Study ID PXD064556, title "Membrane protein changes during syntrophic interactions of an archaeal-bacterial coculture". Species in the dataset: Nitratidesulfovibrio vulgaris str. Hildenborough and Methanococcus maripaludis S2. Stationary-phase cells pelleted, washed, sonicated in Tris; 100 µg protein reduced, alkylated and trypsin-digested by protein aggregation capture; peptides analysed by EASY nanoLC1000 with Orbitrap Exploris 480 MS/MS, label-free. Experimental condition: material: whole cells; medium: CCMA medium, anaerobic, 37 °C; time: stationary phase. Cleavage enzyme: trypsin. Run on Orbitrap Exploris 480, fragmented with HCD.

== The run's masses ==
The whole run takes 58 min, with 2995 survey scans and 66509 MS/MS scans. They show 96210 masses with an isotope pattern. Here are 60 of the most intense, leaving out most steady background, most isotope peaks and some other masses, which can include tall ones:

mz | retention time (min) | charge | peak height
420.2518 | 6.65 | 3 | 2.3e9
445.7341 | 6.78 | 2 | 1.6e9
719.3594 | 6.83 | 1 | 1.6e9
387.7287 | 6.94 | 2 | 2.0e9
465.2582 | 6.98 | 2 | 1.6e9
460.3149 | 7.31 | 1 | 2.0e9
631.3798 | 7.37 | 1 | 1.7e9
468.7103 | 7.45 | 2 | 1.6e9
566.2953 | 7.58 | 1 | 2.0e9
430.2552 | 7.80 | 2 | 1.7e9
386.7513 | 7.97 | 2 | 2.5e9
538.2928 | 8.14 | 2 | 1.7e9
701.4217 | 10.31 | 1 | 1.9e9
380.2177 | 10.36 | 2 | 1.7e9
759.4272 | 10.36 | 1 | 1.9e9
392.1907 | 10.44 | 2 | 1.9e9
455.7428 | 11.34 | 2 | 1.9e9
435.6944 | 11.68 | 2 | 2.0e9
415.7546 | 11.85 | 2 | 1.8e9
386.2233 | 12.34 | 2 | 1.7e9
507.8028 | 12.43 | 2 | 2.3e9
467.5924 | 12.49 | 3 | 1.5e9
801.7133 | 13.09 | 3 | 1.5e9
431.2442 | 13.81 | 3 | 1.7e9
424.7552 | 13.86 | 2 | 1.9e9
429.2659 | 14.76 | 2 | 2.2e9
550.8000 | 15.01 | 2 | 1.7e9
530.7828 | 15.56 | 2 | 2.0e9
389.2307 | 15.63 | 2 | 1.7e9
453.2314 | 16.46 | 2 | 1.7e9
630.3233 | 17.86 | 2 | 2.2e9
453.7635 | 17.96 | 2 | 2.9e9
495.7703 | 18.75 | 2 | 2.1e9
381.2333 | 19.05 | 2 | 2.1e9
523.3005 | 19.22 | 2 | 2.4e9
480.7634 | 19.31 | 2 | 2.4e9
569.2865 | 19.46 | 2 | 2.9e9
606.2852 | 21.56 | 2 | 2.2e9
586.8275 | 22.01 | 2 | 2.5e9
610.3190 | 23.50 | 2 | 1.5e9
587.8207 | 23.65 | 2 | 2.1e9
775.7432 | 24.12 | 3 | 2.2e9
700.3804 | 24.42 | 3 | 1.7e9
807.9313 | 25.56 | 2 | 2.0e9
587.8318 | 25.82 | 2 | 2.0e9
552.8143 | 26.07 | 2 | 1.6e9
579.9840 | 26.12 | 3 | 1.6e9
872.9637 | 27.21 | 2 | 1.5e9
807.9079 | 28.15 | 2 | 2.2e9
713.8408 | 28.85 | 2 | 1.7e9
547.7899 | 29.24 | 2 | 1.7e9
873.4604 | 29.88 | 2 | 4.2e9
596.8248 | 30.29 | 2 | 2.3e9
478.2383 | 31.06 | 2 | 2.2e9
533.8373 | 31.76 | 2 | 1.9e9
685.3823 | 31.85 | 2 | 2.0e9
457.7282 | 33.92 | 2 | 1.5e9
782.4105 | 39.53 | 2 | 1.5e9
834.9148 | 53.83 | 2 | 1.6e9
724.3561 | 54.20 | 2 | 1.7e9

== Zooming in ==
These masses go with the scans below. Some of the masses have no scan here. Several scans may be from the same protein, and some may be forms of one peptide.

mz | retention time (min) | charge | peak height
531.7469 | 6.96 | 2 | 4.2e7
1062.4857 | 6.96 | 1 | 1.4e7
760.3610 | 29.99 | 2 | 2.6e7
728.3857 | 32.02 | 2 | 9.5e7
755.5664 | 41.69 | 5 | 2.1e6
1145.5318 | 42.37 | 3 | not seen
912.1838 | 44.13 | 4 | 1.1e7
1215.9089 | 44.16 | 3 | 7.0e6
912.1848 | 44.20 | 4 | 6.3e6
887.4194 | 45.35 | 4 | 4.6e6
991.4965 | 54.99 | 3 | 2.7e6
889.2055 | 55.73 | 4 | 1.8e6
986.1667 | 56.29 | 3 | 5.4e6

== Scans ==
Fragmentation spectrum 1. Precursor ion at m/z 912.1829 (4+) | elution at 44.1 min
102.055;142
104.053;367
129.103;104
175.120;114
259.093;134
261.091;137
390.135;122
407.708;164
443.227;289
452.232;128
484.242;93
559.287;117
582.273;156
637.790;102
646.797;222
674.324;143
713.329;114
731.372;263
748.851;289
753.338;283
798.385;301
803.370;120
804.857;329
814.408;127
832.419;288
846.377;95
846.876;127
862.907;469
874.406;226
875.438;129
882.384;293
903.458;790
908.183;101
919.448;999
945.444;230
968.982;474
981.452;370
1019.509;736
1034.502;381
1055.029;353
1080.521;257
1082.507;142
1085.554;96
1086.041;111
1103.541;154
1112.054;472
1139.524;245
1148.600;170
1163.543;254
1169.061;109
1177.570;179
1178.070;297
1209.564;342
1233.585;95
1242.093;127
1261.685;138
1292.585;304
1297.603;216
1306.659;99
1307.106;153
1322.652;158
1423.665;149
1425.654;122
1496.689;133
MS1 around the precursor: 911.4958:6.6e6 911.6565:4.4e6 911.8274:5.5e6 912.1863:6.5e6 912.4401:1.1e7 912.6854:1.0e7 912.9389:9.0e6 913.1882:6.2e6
Best match: ARTTETATAMEQ(deam)MNATVLEVAQSAGHAAENAENAR [very high, 99%]
Protein: Methyl-accepting chemotaxis protein (DVU_2738, Q727W6, Nitratidesulfovibrio vulgaris)
Annotated peaks:
- y1, 175.120
- y6, 674.324
- y7, 803.370
- y8, 874.406
- y9, 945.444
- y10, 1082.507
- y11, 1139.524
- y13, 1297.603
- y14, 1425.654
- y14(2+), 713.329
- y15, 1496.689
- y15(2+), 748.851
- y16(2+), 798.385
- y17(2+), 862.907
- y18(2+), 919.448
- y19(2+), 968.982
- y20(2+), 1019.509
- y21(2+), 1055.029
- y22(2+), 1112.054
- y23(2+), 1177.570
- y24(2+), 1242.093
- b5, 559.287
- b7, 731.372
- b8, 832.419
- b9, 903.458
- b9(2+), 452.232
- b10, 1034.502
- b11, 1163.543
- b11(2+), 582.273
- b12, 1292.585
- b12(2+), 646.797
- b15(2+), 804.857
- y22-NH3(2+), 1103.541
- y23-NH3(2+), 1169.061
- y24-NH3(2+), 1233.585
- b8-H2O, 814.408
- b8-H2O(2+), 407.708
- b9-H2O(2+), 443.227
- b12-H2O(2+), 637.790
- b16-H2O(2+), 846.377
- b16-NH3(2+), 846.876
- b23-H2O(2+), 1209.564
- int EQ(deam), 259.093
- int ME, 261.091
- int MEQ(deam), 390.135
- imm E, 102.055
- imm M, 104.053
- y23(2+) iso1, 1178.070

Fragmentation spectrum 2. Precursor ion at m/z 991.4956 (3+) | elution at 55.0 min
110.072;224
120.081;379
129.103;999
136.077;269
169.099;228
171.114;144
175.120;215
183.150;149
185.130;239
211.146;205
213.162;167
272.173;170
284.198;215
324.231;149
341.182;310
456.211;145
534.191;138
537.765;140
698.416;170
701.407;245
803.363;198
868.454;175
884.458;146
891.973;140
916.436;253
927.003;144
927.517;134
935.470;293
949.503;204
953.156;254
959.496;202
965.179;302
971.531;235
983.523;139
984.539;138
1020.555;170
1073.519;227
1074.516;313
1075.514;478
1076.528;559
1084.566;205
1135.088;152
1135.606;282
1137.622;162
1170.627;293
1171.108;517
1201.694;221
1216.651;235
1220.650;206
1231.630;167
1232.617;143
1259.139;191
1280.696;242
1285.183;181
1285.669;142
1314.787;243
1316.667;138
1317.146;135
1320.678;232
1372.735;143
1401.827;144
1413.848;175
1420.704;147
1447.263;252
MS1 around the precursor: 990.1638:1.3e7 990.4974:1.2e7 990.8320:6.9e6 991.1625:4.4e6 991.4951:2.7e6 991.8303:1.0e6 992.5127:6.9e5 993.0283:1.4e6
Best match: DAM(ox)AEVATEADGIARDLNAAANELAAQVR [low, 60%]
Protein: Methyl-accepting chemotaxis protein (DVU_2738, Q727W6, Nitratidesulfovibrio vulgaris), if the peptide is right
Annotated peaks:
- y1, 175.120
- y9, 971.531
- y18(2+), 927.003
- y21(2+), 1084.566
- y22(2+), 1135.088
- b5, 534.191
- y28-NH3(2+), 1420.704

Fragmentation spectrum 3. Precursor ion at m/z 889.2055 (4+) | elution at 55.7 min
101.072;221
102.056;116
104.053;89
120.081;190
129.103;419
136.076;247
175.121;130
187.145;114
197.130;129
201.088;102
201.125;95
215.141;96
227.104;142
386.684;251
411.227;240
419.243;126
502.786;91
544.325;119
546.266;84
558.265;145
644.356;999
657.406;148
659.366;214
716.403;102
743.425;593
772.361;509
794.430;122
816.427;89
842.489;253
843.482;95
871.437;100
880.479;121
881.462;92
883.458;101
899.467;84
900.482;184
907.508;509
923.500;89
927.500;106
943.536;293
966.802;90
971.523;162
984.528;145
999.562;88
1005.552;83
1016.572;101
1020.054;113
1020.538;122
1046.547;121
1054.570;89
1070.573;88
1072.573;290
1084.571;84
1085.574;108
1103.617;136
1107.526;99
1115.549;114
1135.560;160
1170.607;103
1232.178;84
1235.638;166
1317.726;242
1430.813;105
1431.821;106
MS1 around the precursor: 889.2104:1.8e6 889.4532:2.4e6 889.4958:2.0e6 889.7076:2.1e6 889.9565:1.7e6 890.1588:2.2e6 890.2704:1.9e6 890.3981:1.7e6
Best match: IEAQRDAMAEVATEADGIARDLNAAANELAAQVR [high, 90%]
Protein: Methyl-accepting chemotaxis protein (DVU_2738, Q727W6, Nitratidesulfovibrio vulgaris)
Annotated peaks:
- y1, 175.121
- y5, 544.325
- y6, 657.406
- y8, 900.482
- y9, 971.523
- y19(2+), 984.528
- y20(2+), 1020.054
- y21(2+), 1084.571
- y23(2+), 1170.607
- b10(2+), 558.265
- b21(2+), 1107.526
- y8-NH3, 883.458
- a2, 215.141
- imm Q, 101.072
- imm E, 102.056
- imm M, 104.053

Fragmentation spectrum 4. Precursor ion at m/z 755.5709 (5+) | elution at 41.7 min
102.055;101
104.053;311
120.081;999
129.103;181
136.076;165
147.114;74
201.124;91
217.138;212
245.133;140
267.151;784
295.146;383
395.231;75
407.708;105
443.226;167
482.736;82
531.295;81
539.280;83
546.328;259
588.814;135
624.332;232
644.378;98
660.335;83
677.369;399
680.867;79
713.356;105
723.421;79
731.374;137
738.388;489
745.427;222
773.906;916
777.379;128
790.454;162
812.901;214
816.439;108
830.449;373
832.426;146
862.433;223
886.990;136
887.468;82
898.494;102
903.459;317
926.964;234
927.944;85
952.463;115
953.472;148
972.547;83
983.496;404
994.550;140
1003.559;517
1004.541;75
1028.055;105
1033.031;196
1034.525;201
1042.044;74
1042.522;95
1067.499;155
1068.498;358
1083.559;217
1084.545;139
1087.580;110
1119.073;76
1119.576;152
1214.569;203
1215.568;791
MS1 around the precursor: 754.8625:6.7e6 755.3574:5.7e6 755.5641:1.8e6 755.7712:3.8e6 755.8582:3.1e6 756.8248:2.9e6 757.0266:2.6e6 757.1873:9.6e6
Best match: ARTTETATAMEQMNATVLEVAQSAGHAAENAENARK via the M+1 peak [moderate, 80%]; alternatively ARTTETATAMEQMN(deam)ATVLEVAQSAGHAAENAENARK [very low, 5%]
Protein: Methyl-accepting chemotaxis protein (DVU_2738, Q727W6, Nitratidesulfovibrio vulgaris)
Annotated peaks, assuming the first:
- y1, 147.114
- y14(2+), 713.356
- y15(2+), 777.379
- y16(2+), 812.901
- y17(2+), 862.433
- y18(2+), 926.964
- y19(2+), 983.496
- y20(2+), 1033.031
- y21(2+), 1083.559
- y22(2+), 1119.073
- b6, 660.335
- b7, 731.374
- b8, 832.426
- b9, 903.459
- y1-H2O, 129.103
- b8-H2O(2+), 407.708
- b9-H2O(2+), 443.226
- b18-NH3(2+), 952.463
- imm E, 102.055
- imm M, 104.053
- y22(2+) iso1, 1119.576

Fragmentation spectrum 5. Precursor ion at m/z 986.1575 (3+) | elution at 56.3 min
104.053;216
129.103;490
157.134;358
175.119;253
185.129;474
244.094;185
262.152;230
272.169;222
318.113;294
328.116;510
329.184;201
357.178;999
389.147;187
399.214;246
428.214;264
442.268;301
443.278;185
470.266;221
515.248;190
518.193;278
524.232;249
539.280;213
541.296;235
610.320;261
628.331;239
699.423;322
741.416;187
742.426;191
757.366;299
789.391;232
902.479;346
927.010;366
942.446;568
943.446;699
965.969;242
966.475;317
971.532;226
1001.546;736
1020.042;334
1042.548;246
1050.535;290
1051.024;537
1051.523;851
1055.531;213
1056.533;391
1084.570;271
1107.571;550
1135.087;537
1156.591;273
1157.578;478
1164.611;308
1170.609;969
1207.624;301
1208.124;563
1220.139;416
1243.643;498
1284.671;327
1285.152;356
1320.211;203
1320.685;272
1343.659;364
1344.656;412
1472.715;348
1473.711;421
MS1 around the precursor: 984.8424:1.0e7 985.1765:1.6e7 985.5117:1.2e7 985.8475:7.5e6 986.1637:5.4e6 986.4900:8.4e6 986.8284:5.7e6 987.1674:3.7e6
Relative to scan 3, the neutral mass is about 597.34 Da lighter. The peaks in common include that scan's y1, y9, y20(2+), y21(2+) and y23(2+).
Best match: DAMAEVATEADGIARDLNAAANELAAQVR [high, 90%]
Protein: Methyl-accepting chemotaxis protein (DVU_2738, Q727W6, Nitratidesulfovibrio vulgaris)
Annotated peaks:
- y1, 175.119
- y9, 971.532
- y18(2+), 927.010
- y20(2+), 1020.042
- y21(2+), 1084.570
- y22(2+), 1135.087
- y23(2+), 1170.609
- y24(2+), 1220.139
- y25(2+), 1284.671
- b3, 318.113
- b4, 389.147
- b5, 518.193
- int ADG, 244.094
- int ANEL, 428.214
- imm M, 104.053
Another precursor seems to contribute: LAGDIASILGISADAIEWTLGQTQEHSR/3 at m/z 984.84, with b2 185.129, y2 262.152, b4 357.178, y3 399.214, b5 470.266, b7 628.331, b8 741.416, y6 757.366, y8 942.446, y9 1055.531

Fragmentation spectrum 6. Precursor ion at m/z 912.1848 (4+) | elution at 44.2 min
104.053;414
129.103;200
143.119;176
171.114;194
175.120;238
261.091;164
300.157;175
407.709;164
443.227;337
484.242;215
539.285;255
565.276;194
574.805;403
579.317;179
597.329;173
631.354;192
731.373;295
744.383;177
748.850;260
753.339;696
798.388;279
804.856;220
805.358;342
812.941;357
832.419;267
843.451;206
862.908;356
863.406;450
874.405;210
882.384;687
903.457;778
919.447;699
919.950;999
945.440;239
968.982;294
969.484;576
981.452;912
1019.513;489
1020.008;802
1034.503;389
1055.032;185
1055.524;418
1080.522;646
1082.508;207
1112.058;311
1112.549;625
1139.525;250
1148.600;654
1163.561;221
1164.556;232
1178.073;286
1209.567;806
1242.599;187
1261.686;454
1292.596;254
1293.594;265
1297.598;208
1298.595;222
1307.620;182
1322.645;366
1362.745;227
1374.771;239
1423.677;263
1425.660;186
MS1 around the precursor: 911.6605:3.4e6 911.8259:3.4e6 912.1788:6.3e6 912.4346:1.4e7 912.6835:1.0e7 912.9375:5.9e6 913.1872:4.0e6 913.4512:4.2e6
Same precursor as scan 1 and at about the same time. The peaks in common include that scan's y15(2+), y16(2+), y17(2+), y18(2+), y19(2+), y20(2+), y21(2+) and y22(2+).
Best match: ARTTETATAMEQ(deam)MNATVLEVAQSAGHAAENAENAR [low, 50%]; alternatively ARTTETATAMEQMN(deam)ATVLEVAQSAGHAAENAENAR [very low, 30%]; alternatively ARTTETATAMEQMNATVLEVAQSAGHAAENAENAR via the M+1 peak [very low, 5%]
Protein: Methyl-accepting chemotaxis protein (DVU_2738, Q727W6, Nitratidesulfovibrio vulgaris)
Annotated peaks, assuming the first:
- y1, 175.120
- y8, 874.405
- y9, 945.440
- y10, 1082.508
- y11, 1139.525
- y13, 1297.598
- y14, 1425.660
- y15(2+), 748.850
- y16(2+), 798.388
- y17(2+), 862.908
- y18(2+), 919.447
- y19(2+), 968.982
- y20(2+), 1019.513
- y21(2+), 1055.032
- y22(2+), 1112.058
- b7, 731.373
- b8, 832.419
- b9, 903.457
- b10, 1034.503
- b11, 1163.561
- b12, 1292.596
- b15(2+), 804.856
- b8-H2O(2+), 407.709
- b9-H2O(2+), 443.227
- b23-H2O(2+), 1209.567
- int EVA, 300.157
- imm M, 104.053
- b15(2+) iso1, 805.358
- y17(2+) iso1, 863.406
- y18(2+) iso1, 919.950
- y19(2+) iso1, 969.484
- y20(2+) iso1, 1020.008
- y21(2+) iso1, 1055.524
- b11 iso1, 1164.556
- b12 iso1, 1293.594
- y13 iso1, 1298.595

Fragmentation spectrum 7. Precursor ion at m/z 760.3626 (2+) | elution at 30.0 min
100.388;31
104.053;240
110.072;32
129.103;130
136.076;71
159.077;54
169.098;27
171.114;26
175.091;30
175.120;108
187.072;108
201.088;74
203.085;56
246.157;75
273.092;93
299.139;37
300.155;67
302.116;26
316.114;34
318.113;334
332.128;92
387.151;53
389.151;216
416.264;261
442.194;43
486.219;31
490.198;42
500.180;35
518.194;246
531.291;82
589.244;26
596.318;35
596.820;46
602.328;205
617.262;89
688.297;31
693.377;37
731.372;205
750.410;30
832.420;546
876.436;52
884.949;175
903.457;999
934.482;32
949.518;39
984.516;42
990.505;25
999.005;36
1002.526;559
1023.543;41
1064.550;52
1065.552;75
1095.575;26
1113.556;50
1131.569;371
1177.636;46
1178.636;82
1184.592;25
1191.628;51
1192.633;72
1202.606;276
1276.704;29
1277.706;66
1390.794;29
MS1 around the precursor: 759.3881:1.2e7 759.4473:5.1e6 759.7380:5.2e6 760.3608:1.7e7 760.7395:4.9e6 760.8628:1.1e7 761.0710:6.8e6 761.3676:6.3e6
Compared with scan 5, this peptide measures about 1436.74 Da lighter. Recurring here: that scan's b3, b4, b5 and y1.
Best match: DAMAEVATEADGIAR [very high, 99%]
Protein: Methyl-accepting chemotaxis protein (DVU_2738, Q727W6, Nitratidesulfovibrio vulgaris)
Annotated peaks:
- y1, 175.120
- y2, 246.157
- y4, 416.264
- y5, 531.291
- y6, 602.328
- y7, 731.372
- y8, 832.420
- y9, 903.457
- y10, 1002.526
- y11, 1131.569
- y12, 1202.606
- b2, 187.072
- b3, 318.113
- b4, 389.151
- b5, 518.194
- b6, 617.262
- b7, 688.297
- y10-H2O, 984.516
- y11-H2O, 1113.556
- y12-H2O, 1184.592
- b5-H2O, 500.180
- a2, 159.077
- a5, 490.198
- int VA, 171.114
- int AM-CO, 175.091
- int AE, 201.088
- int AM, 203.085
- int AEV, 300.155
- int EAD, 316.114
- int MAE, 332.128
- imm M, 104.053

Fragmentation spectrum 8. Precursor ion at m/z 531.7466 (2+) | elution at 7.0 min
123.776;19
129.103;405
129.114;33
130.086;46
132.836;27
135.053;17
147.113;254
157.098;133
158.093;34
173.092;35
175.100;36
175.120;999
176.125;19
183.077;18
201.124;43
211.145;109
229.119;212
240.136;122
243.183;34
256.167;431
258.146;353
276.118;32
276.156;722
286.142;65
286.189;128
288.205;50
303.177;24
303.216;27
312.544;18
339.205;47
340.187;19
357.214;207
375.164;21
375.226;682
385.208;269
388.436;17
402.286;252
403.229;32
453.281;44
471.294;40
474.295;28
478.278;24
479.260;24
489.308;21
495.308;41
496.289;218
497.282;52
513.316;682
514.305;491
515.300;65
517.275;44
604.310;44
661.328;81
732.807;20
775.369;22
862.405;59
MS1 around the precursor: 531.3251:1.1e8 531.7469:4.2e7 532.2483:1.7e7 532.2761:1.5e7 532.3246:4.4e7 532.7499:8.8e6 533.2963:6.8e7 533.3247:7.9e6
Best match: EASNGSDVQR [very high, 99%]
Protein: Methyl-accepting chemotaxis protein (DVU_2738, Q727W6, Nitratidesulfovibrio vulgaris)
Annotated peaks:
- y1, 175.120
- y2, 303.177
- y4, 517.275
- y5, 604.310
- y6, 661.328
- y7, 775.369
- y8, 862.405
- y1-NH3, 158.093
- b2-H2O, 183.077
- a2, 173.092
- imm R, 129.114

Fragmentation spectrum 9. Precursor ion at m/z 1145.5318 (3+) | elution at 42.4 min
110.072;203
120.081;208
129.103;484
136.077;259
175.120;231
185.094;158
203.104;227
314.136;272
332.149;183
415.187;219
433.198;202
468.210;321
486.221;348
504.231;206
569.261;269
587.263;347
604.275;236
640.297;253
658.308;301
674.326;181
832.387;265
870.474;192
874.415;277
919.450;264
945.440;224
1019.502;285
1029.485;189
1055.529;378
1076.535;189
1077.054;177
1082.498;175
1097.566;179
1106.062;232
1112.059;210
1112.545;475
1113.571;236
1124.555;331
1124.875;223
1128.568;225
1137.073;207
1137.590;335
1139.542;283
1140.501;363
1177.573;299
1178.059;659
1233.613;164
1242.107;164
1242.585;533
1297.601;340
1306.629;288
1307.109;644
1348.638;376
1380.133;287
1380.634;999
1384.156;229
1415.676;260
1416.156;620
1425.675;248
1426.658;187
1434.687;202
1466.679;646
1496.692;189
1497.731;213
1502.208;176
Relative to scan 1, the neutral mass is about 211.13 Da lighter. The peaks in common include that scan's y10, y11, y13, y14, y15, y18(2+), y20(2+) and y24(2+).
Best match: TTETATAM(ox)EQMN(deam)ATVLEVAQSAGHAAENAENAR [moderate, 70%]; alternatively TTETATAM(ox)EQ(deam)MNATVLEVAQSAGHAAENAENAR [very low, 15%]
Protein: Methyl-accepting chemotaxis protein (DVU_2738, Q727W6, Nitratidesulfovibrio vulgaris)
Annotated peaks, assuming the first:
- y1, 175.120
- y6, 674.326
- y8, 874.415
- y9, 945.440
- y10, 1082.498
- y11, 1139.542
- y13, 1297.601
- y14, 1425.675
- y15, 1496.692
- y18(2+), 919.450
- y20(2+), 1019.502
- y22(2+), 1112.545
- y23(2+), 1178.059
- y24(2+), 1242.107
- y25(2+), 1306.629
- y26(2+), 1380.133
- y27(2+), 1415.676
- b2, 203.104
- b3, 332.149
- b4, 433.198
- b5, 504.231
- y13-H2O(2+), 640.297
- b2-H2O, 185.094
- b3-H2O, 314.136
- b4-H2O, 415.187
- b5-H2O, 486.221
- b6-H2O, 587.263
- b7-H2O, 658.308
- imm H, 110.072

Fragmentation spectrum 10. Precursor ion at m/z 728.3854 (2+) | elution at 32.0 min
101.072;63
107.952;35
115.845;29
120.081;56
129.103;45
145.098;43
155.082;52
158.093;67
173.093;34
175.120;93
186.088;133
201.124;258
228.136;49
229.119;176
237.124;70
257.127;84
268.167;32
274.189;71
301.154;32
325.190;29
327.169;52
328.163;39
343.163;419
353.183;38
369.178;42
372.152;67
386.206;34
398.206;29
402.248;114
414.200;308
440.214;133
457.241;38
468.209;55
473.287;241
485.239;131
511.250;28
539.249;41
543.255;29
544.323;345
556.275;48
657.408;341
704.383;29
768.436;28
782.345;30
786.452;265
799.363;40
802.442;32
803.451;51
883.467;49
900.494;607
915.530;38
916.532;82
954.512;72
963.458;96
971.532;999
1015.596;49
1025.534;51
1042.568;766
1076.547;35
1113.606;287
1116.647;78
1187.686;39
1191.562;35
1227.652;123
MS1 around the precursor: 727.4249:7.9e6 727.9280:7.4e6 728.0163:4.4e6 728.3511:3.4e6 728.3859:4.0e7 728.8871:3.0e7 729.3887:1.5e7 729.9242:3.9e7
Relative to scan 3, the neutral mass is about 2098.04 Da lighter. Shared peaks include scan 3's y1, y5, y6, y8 and y9.
Best match: DLNAAANELAAQVR [very high, 99%]
Protein: Methyl-accepting chemotaxis protein (DVU_2738, Q727W6, Nitratidesulfovibrio vulgaris)
Annotated peaks:
- y1, 175.120
- y2, 274.189
- y3, 402.248
- y4, 473.287
- y5, 544.323
- y6, 657.408
- y7, 786.452
- y8, 900.494
- y9, 971.532
- y10, 1042.568
- y11, 1113.606
- y12, 1227.652
- b2, 229.119
- b3, 343.163
- b4, 414.200
- b5, 485.239
- b6, 556.275
- b8, 799.363
- y1-NH3, 158.093
- y7-H2O, 768.436
- y8-NH3, 883.467
- y9-NH3, 954.512
- y10-NH3, 1025.534
- b5-NH3, 468.209
- b6-NH3, 539.249
- a2, 201.124
- a4, 386.206
- a5, 457.241
- int NA, 186.088
- int LN, 228.136
- int NAA, 257.127
- int NAAA, 328.163
- imm Q, 101.072

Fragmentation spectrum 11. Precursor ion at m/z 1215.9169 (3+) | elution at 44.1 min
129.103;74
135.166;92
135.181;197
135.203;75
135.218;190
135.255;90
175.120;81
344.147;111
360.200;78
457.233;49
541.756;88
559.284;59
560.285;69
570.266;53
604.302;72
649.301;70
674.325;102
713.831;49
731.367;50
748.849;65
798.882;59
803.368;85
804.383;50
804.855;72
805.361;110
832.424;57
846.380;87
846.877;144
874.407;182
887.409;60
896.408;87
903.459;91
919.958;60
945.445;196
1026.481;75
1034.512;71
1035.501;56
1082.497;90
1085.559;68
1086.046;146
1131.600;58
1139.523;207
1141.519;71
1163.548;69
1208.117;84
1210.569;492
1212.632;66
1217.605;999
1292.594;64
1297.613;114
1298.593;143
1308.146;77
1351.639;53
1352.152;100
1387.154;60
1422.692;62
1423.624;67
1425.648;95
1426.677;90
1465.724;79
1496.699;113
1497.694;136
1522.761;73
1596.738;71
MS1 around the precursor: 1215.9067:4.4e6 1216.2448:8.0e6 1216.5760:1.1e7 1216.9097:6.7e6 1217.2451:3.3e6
The same neutral mass as scan 1, in a different charge state and at about the same time. Shared peaks include that scan's y8, y9, y10, y11, y13, y14, y15 and y15(2+).
Best match: ARTTETATAMEQ(deam)MNATVLEVAQSAGHAAENAENAR [moderate, 80%]; alternatively ARTTETATAMEQMNATVLEVAQSAGHAAENAENAR via the M+1 peak [very low, 15%]
Protein: Methyl-accepting chemotaxis protein (DVU_2738, Q727W6, Nitratidesulfovibrio vulgaris)
Annotated peaks, assuming the first:
- y1, 175.120
- y3, 360.200
- y5, 560.285
- y6, 674.325
- y7, 803.368
- y8, 874.407
- y9, 945.445
- y10, 1082.497
- y10(2+), 541.756
- y11, 1139.523
- y11(2+), 570.266
- y12, 1210.569
- y13, 1297.613
- y13(2+), 649.301
- y14, 1425.648
- y15, 1496.699
- y15(2+), 748.849
- b5, 559.284
- b7, 731.367
- b8, 832.424
- b9, 903.459
- b10, 1034.512
- b11, 1163.548
- b12, 1292.594
- b13, 1423.624
- b15(2+), 804.855
- b16-H2O(2+), 846.380
- b16-NH3(2+), 846.877
- b17-NH3(2+), 896.408
- b15(2+) iso1, 805.361
- y15 iso1, 1497.694

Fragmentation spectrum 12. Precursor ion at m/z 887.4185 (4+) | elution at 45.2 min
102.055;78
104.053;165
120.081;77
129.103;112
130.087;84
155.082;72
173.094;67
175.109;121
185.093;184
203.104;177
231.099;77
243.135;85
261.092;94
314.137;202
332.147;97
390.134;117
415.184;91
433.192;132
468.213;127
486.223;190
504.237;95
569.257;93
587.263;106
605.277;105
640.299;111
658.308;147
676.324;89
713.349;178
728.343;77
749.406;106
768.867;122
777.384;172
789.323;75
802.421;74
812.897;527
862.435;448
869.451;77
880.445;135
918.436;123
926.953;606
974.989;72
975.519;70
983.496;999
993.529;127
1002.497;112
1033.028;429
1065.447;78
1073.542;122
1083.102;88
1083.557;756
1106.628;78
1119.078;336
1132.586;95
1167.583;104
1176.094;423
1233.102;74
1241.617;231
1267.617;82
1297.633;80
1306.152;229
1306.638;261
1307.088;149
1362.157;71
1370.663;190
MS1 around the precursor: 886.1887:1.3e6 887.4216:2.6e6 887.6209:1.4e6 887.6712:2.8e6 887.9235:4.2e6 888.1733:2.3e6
Best match: TTETATAMEQ(deam)MNATVLEVAQSAGHAAENAENARK [high, 85%]
Protein: Methyl-accepting chemotaxis protein (DVU_2738, Q727W6, Nitratidesulfovibrio vulgaris)
Annotated peaks:
- y7, 802.421
- y9, 1002.497
- y10, 1073.542
- y12, 1267.617
- y14(2+), 713.349
- y15(2+), 777.384
- y16(2+), 812.897
- y17(2+), 862.435
- y18(2+), 926.953
- y19(2+), 983.496
- y20(2+), 1033.028
- y21(2+), 1083.557
- y22(2+), 1119.078
- y23(2+), 1176.094
- y24(2+), 1241.617
- y25(2+), 1306.152
- y26(2+), 1370.663
- b2, 203.104
- b3, 332.147
- b4, 433.192
- b5, 504.237
- b6, 605.277
- b7, 676.324
- b10, 1065.447
- y1-H2O, 129.103
- y1-NH3, 130.087
- y15-NH3(2+), 768.867
- y18-NH3(2+), 918.436
- y19-NH3(2+), 974.989
- y23-NH3(2+), 1167.583
- y24-NH3(2+), 1233.102
- y25-NH3(2+), 1297.633
- y26-NH3(2+), 1362.157
- b2-H2O, 185.093
- b3-H2O, 314.137
- b4-H2O, 415.184
- b5-H2O, 486.223
- b6-H2O, 587.263
- b7-H2O, 658.308
- a2, 175.109
- int TA-H2O, 155.082
- int TA, 173.094
- int TE, 231.099
- int LE, 243.135
- int ME, 261.092
- int MEQ(deam), 390.134
- imm E, 102.055
- imm M, 104.053

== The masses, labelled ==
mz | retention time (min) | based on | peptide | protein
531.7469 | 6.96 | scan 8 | EASNGSDVQR | Methyl-accepting chemotaxis protein (Q727W6)
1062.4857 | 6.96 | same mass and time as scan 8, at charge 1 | EASNGSDVQR | Methyl-accepting chemotaxis protein (Q727W6)
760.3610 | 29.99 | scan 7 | DAMAEVATEADGIAR | Methyl-accepting chemotaxis protein (Q727W6)
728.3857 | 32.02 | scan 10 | DLNAAANELAAQVR | Methyl-accepting chemotaxis protein (Q727W6)
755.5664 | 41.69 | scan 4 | ARTTETATAMEQMNATVLEVAQSAGHAAENAENARK via the M+1 peak (uncertain) | Methyl-accepting chemotaxis protein (Q727W6)
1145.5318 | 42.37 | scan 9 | TTETATAM(ox)EQMN(deam)ATVLEVAQSAGHAAENAENAR (site uncertain) | Methyl-accepting chemotaxis protein (Q727W6)
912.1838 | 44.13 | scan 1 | ARTTETATAMEQ(deam)MNATVLEVAQSAGHAAENAENAR | Methyl-accepting chemotaxis protein (Q727W6)
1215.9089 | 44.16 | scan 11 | ARTTETATAMEQ(deam)MNATVLEVAQSAGHAAENAENAR (uncertain) | Methyl-accepting chemotaxis protein (Q727W6)
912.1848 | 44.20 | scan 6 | ARTTETATAMEQ(deam)MNATVLEVAQSAGHAAENAENAR (uncertain) | Methyl-accepting chemotaxis protein (Q727W6)
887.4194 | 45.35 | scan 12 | TTETATAMEQ(deam)MNATVLEVAQSAGHAAENAENARK | Methyl-accepting chemotaxis protein (Q727W6)
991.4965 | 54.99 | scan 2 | DAM(ox)AEVATEADGIARDLNAAANELAAQVR (uncertain) | Methyl-accepting chemotaxis protein (Q727W6), if the peptide is right
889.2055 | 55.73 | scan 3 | IEAQRDAMAEVATEADGIARDLNAAANELAAQVR | Methyl-accepting chemotaxis protein (Q727W6)
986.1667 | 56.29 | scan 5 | DAMAEVATEADGIARDLNAAANELAAQVR | Methyl-accepting chemotaxis protein (Q727W6)

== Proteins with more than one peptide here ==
- Scans 1, 3, 4, 5, 6, 7, 8, 9, 10, 11 and 12: 9 peptides of Methyl-accepting chemotaxis protein (DVU_2738, Q727W6, Nitratidesulfovibrio vulgaris). These scans cover residues 506-585 of its 801 residues. Scan 2 may belong here too.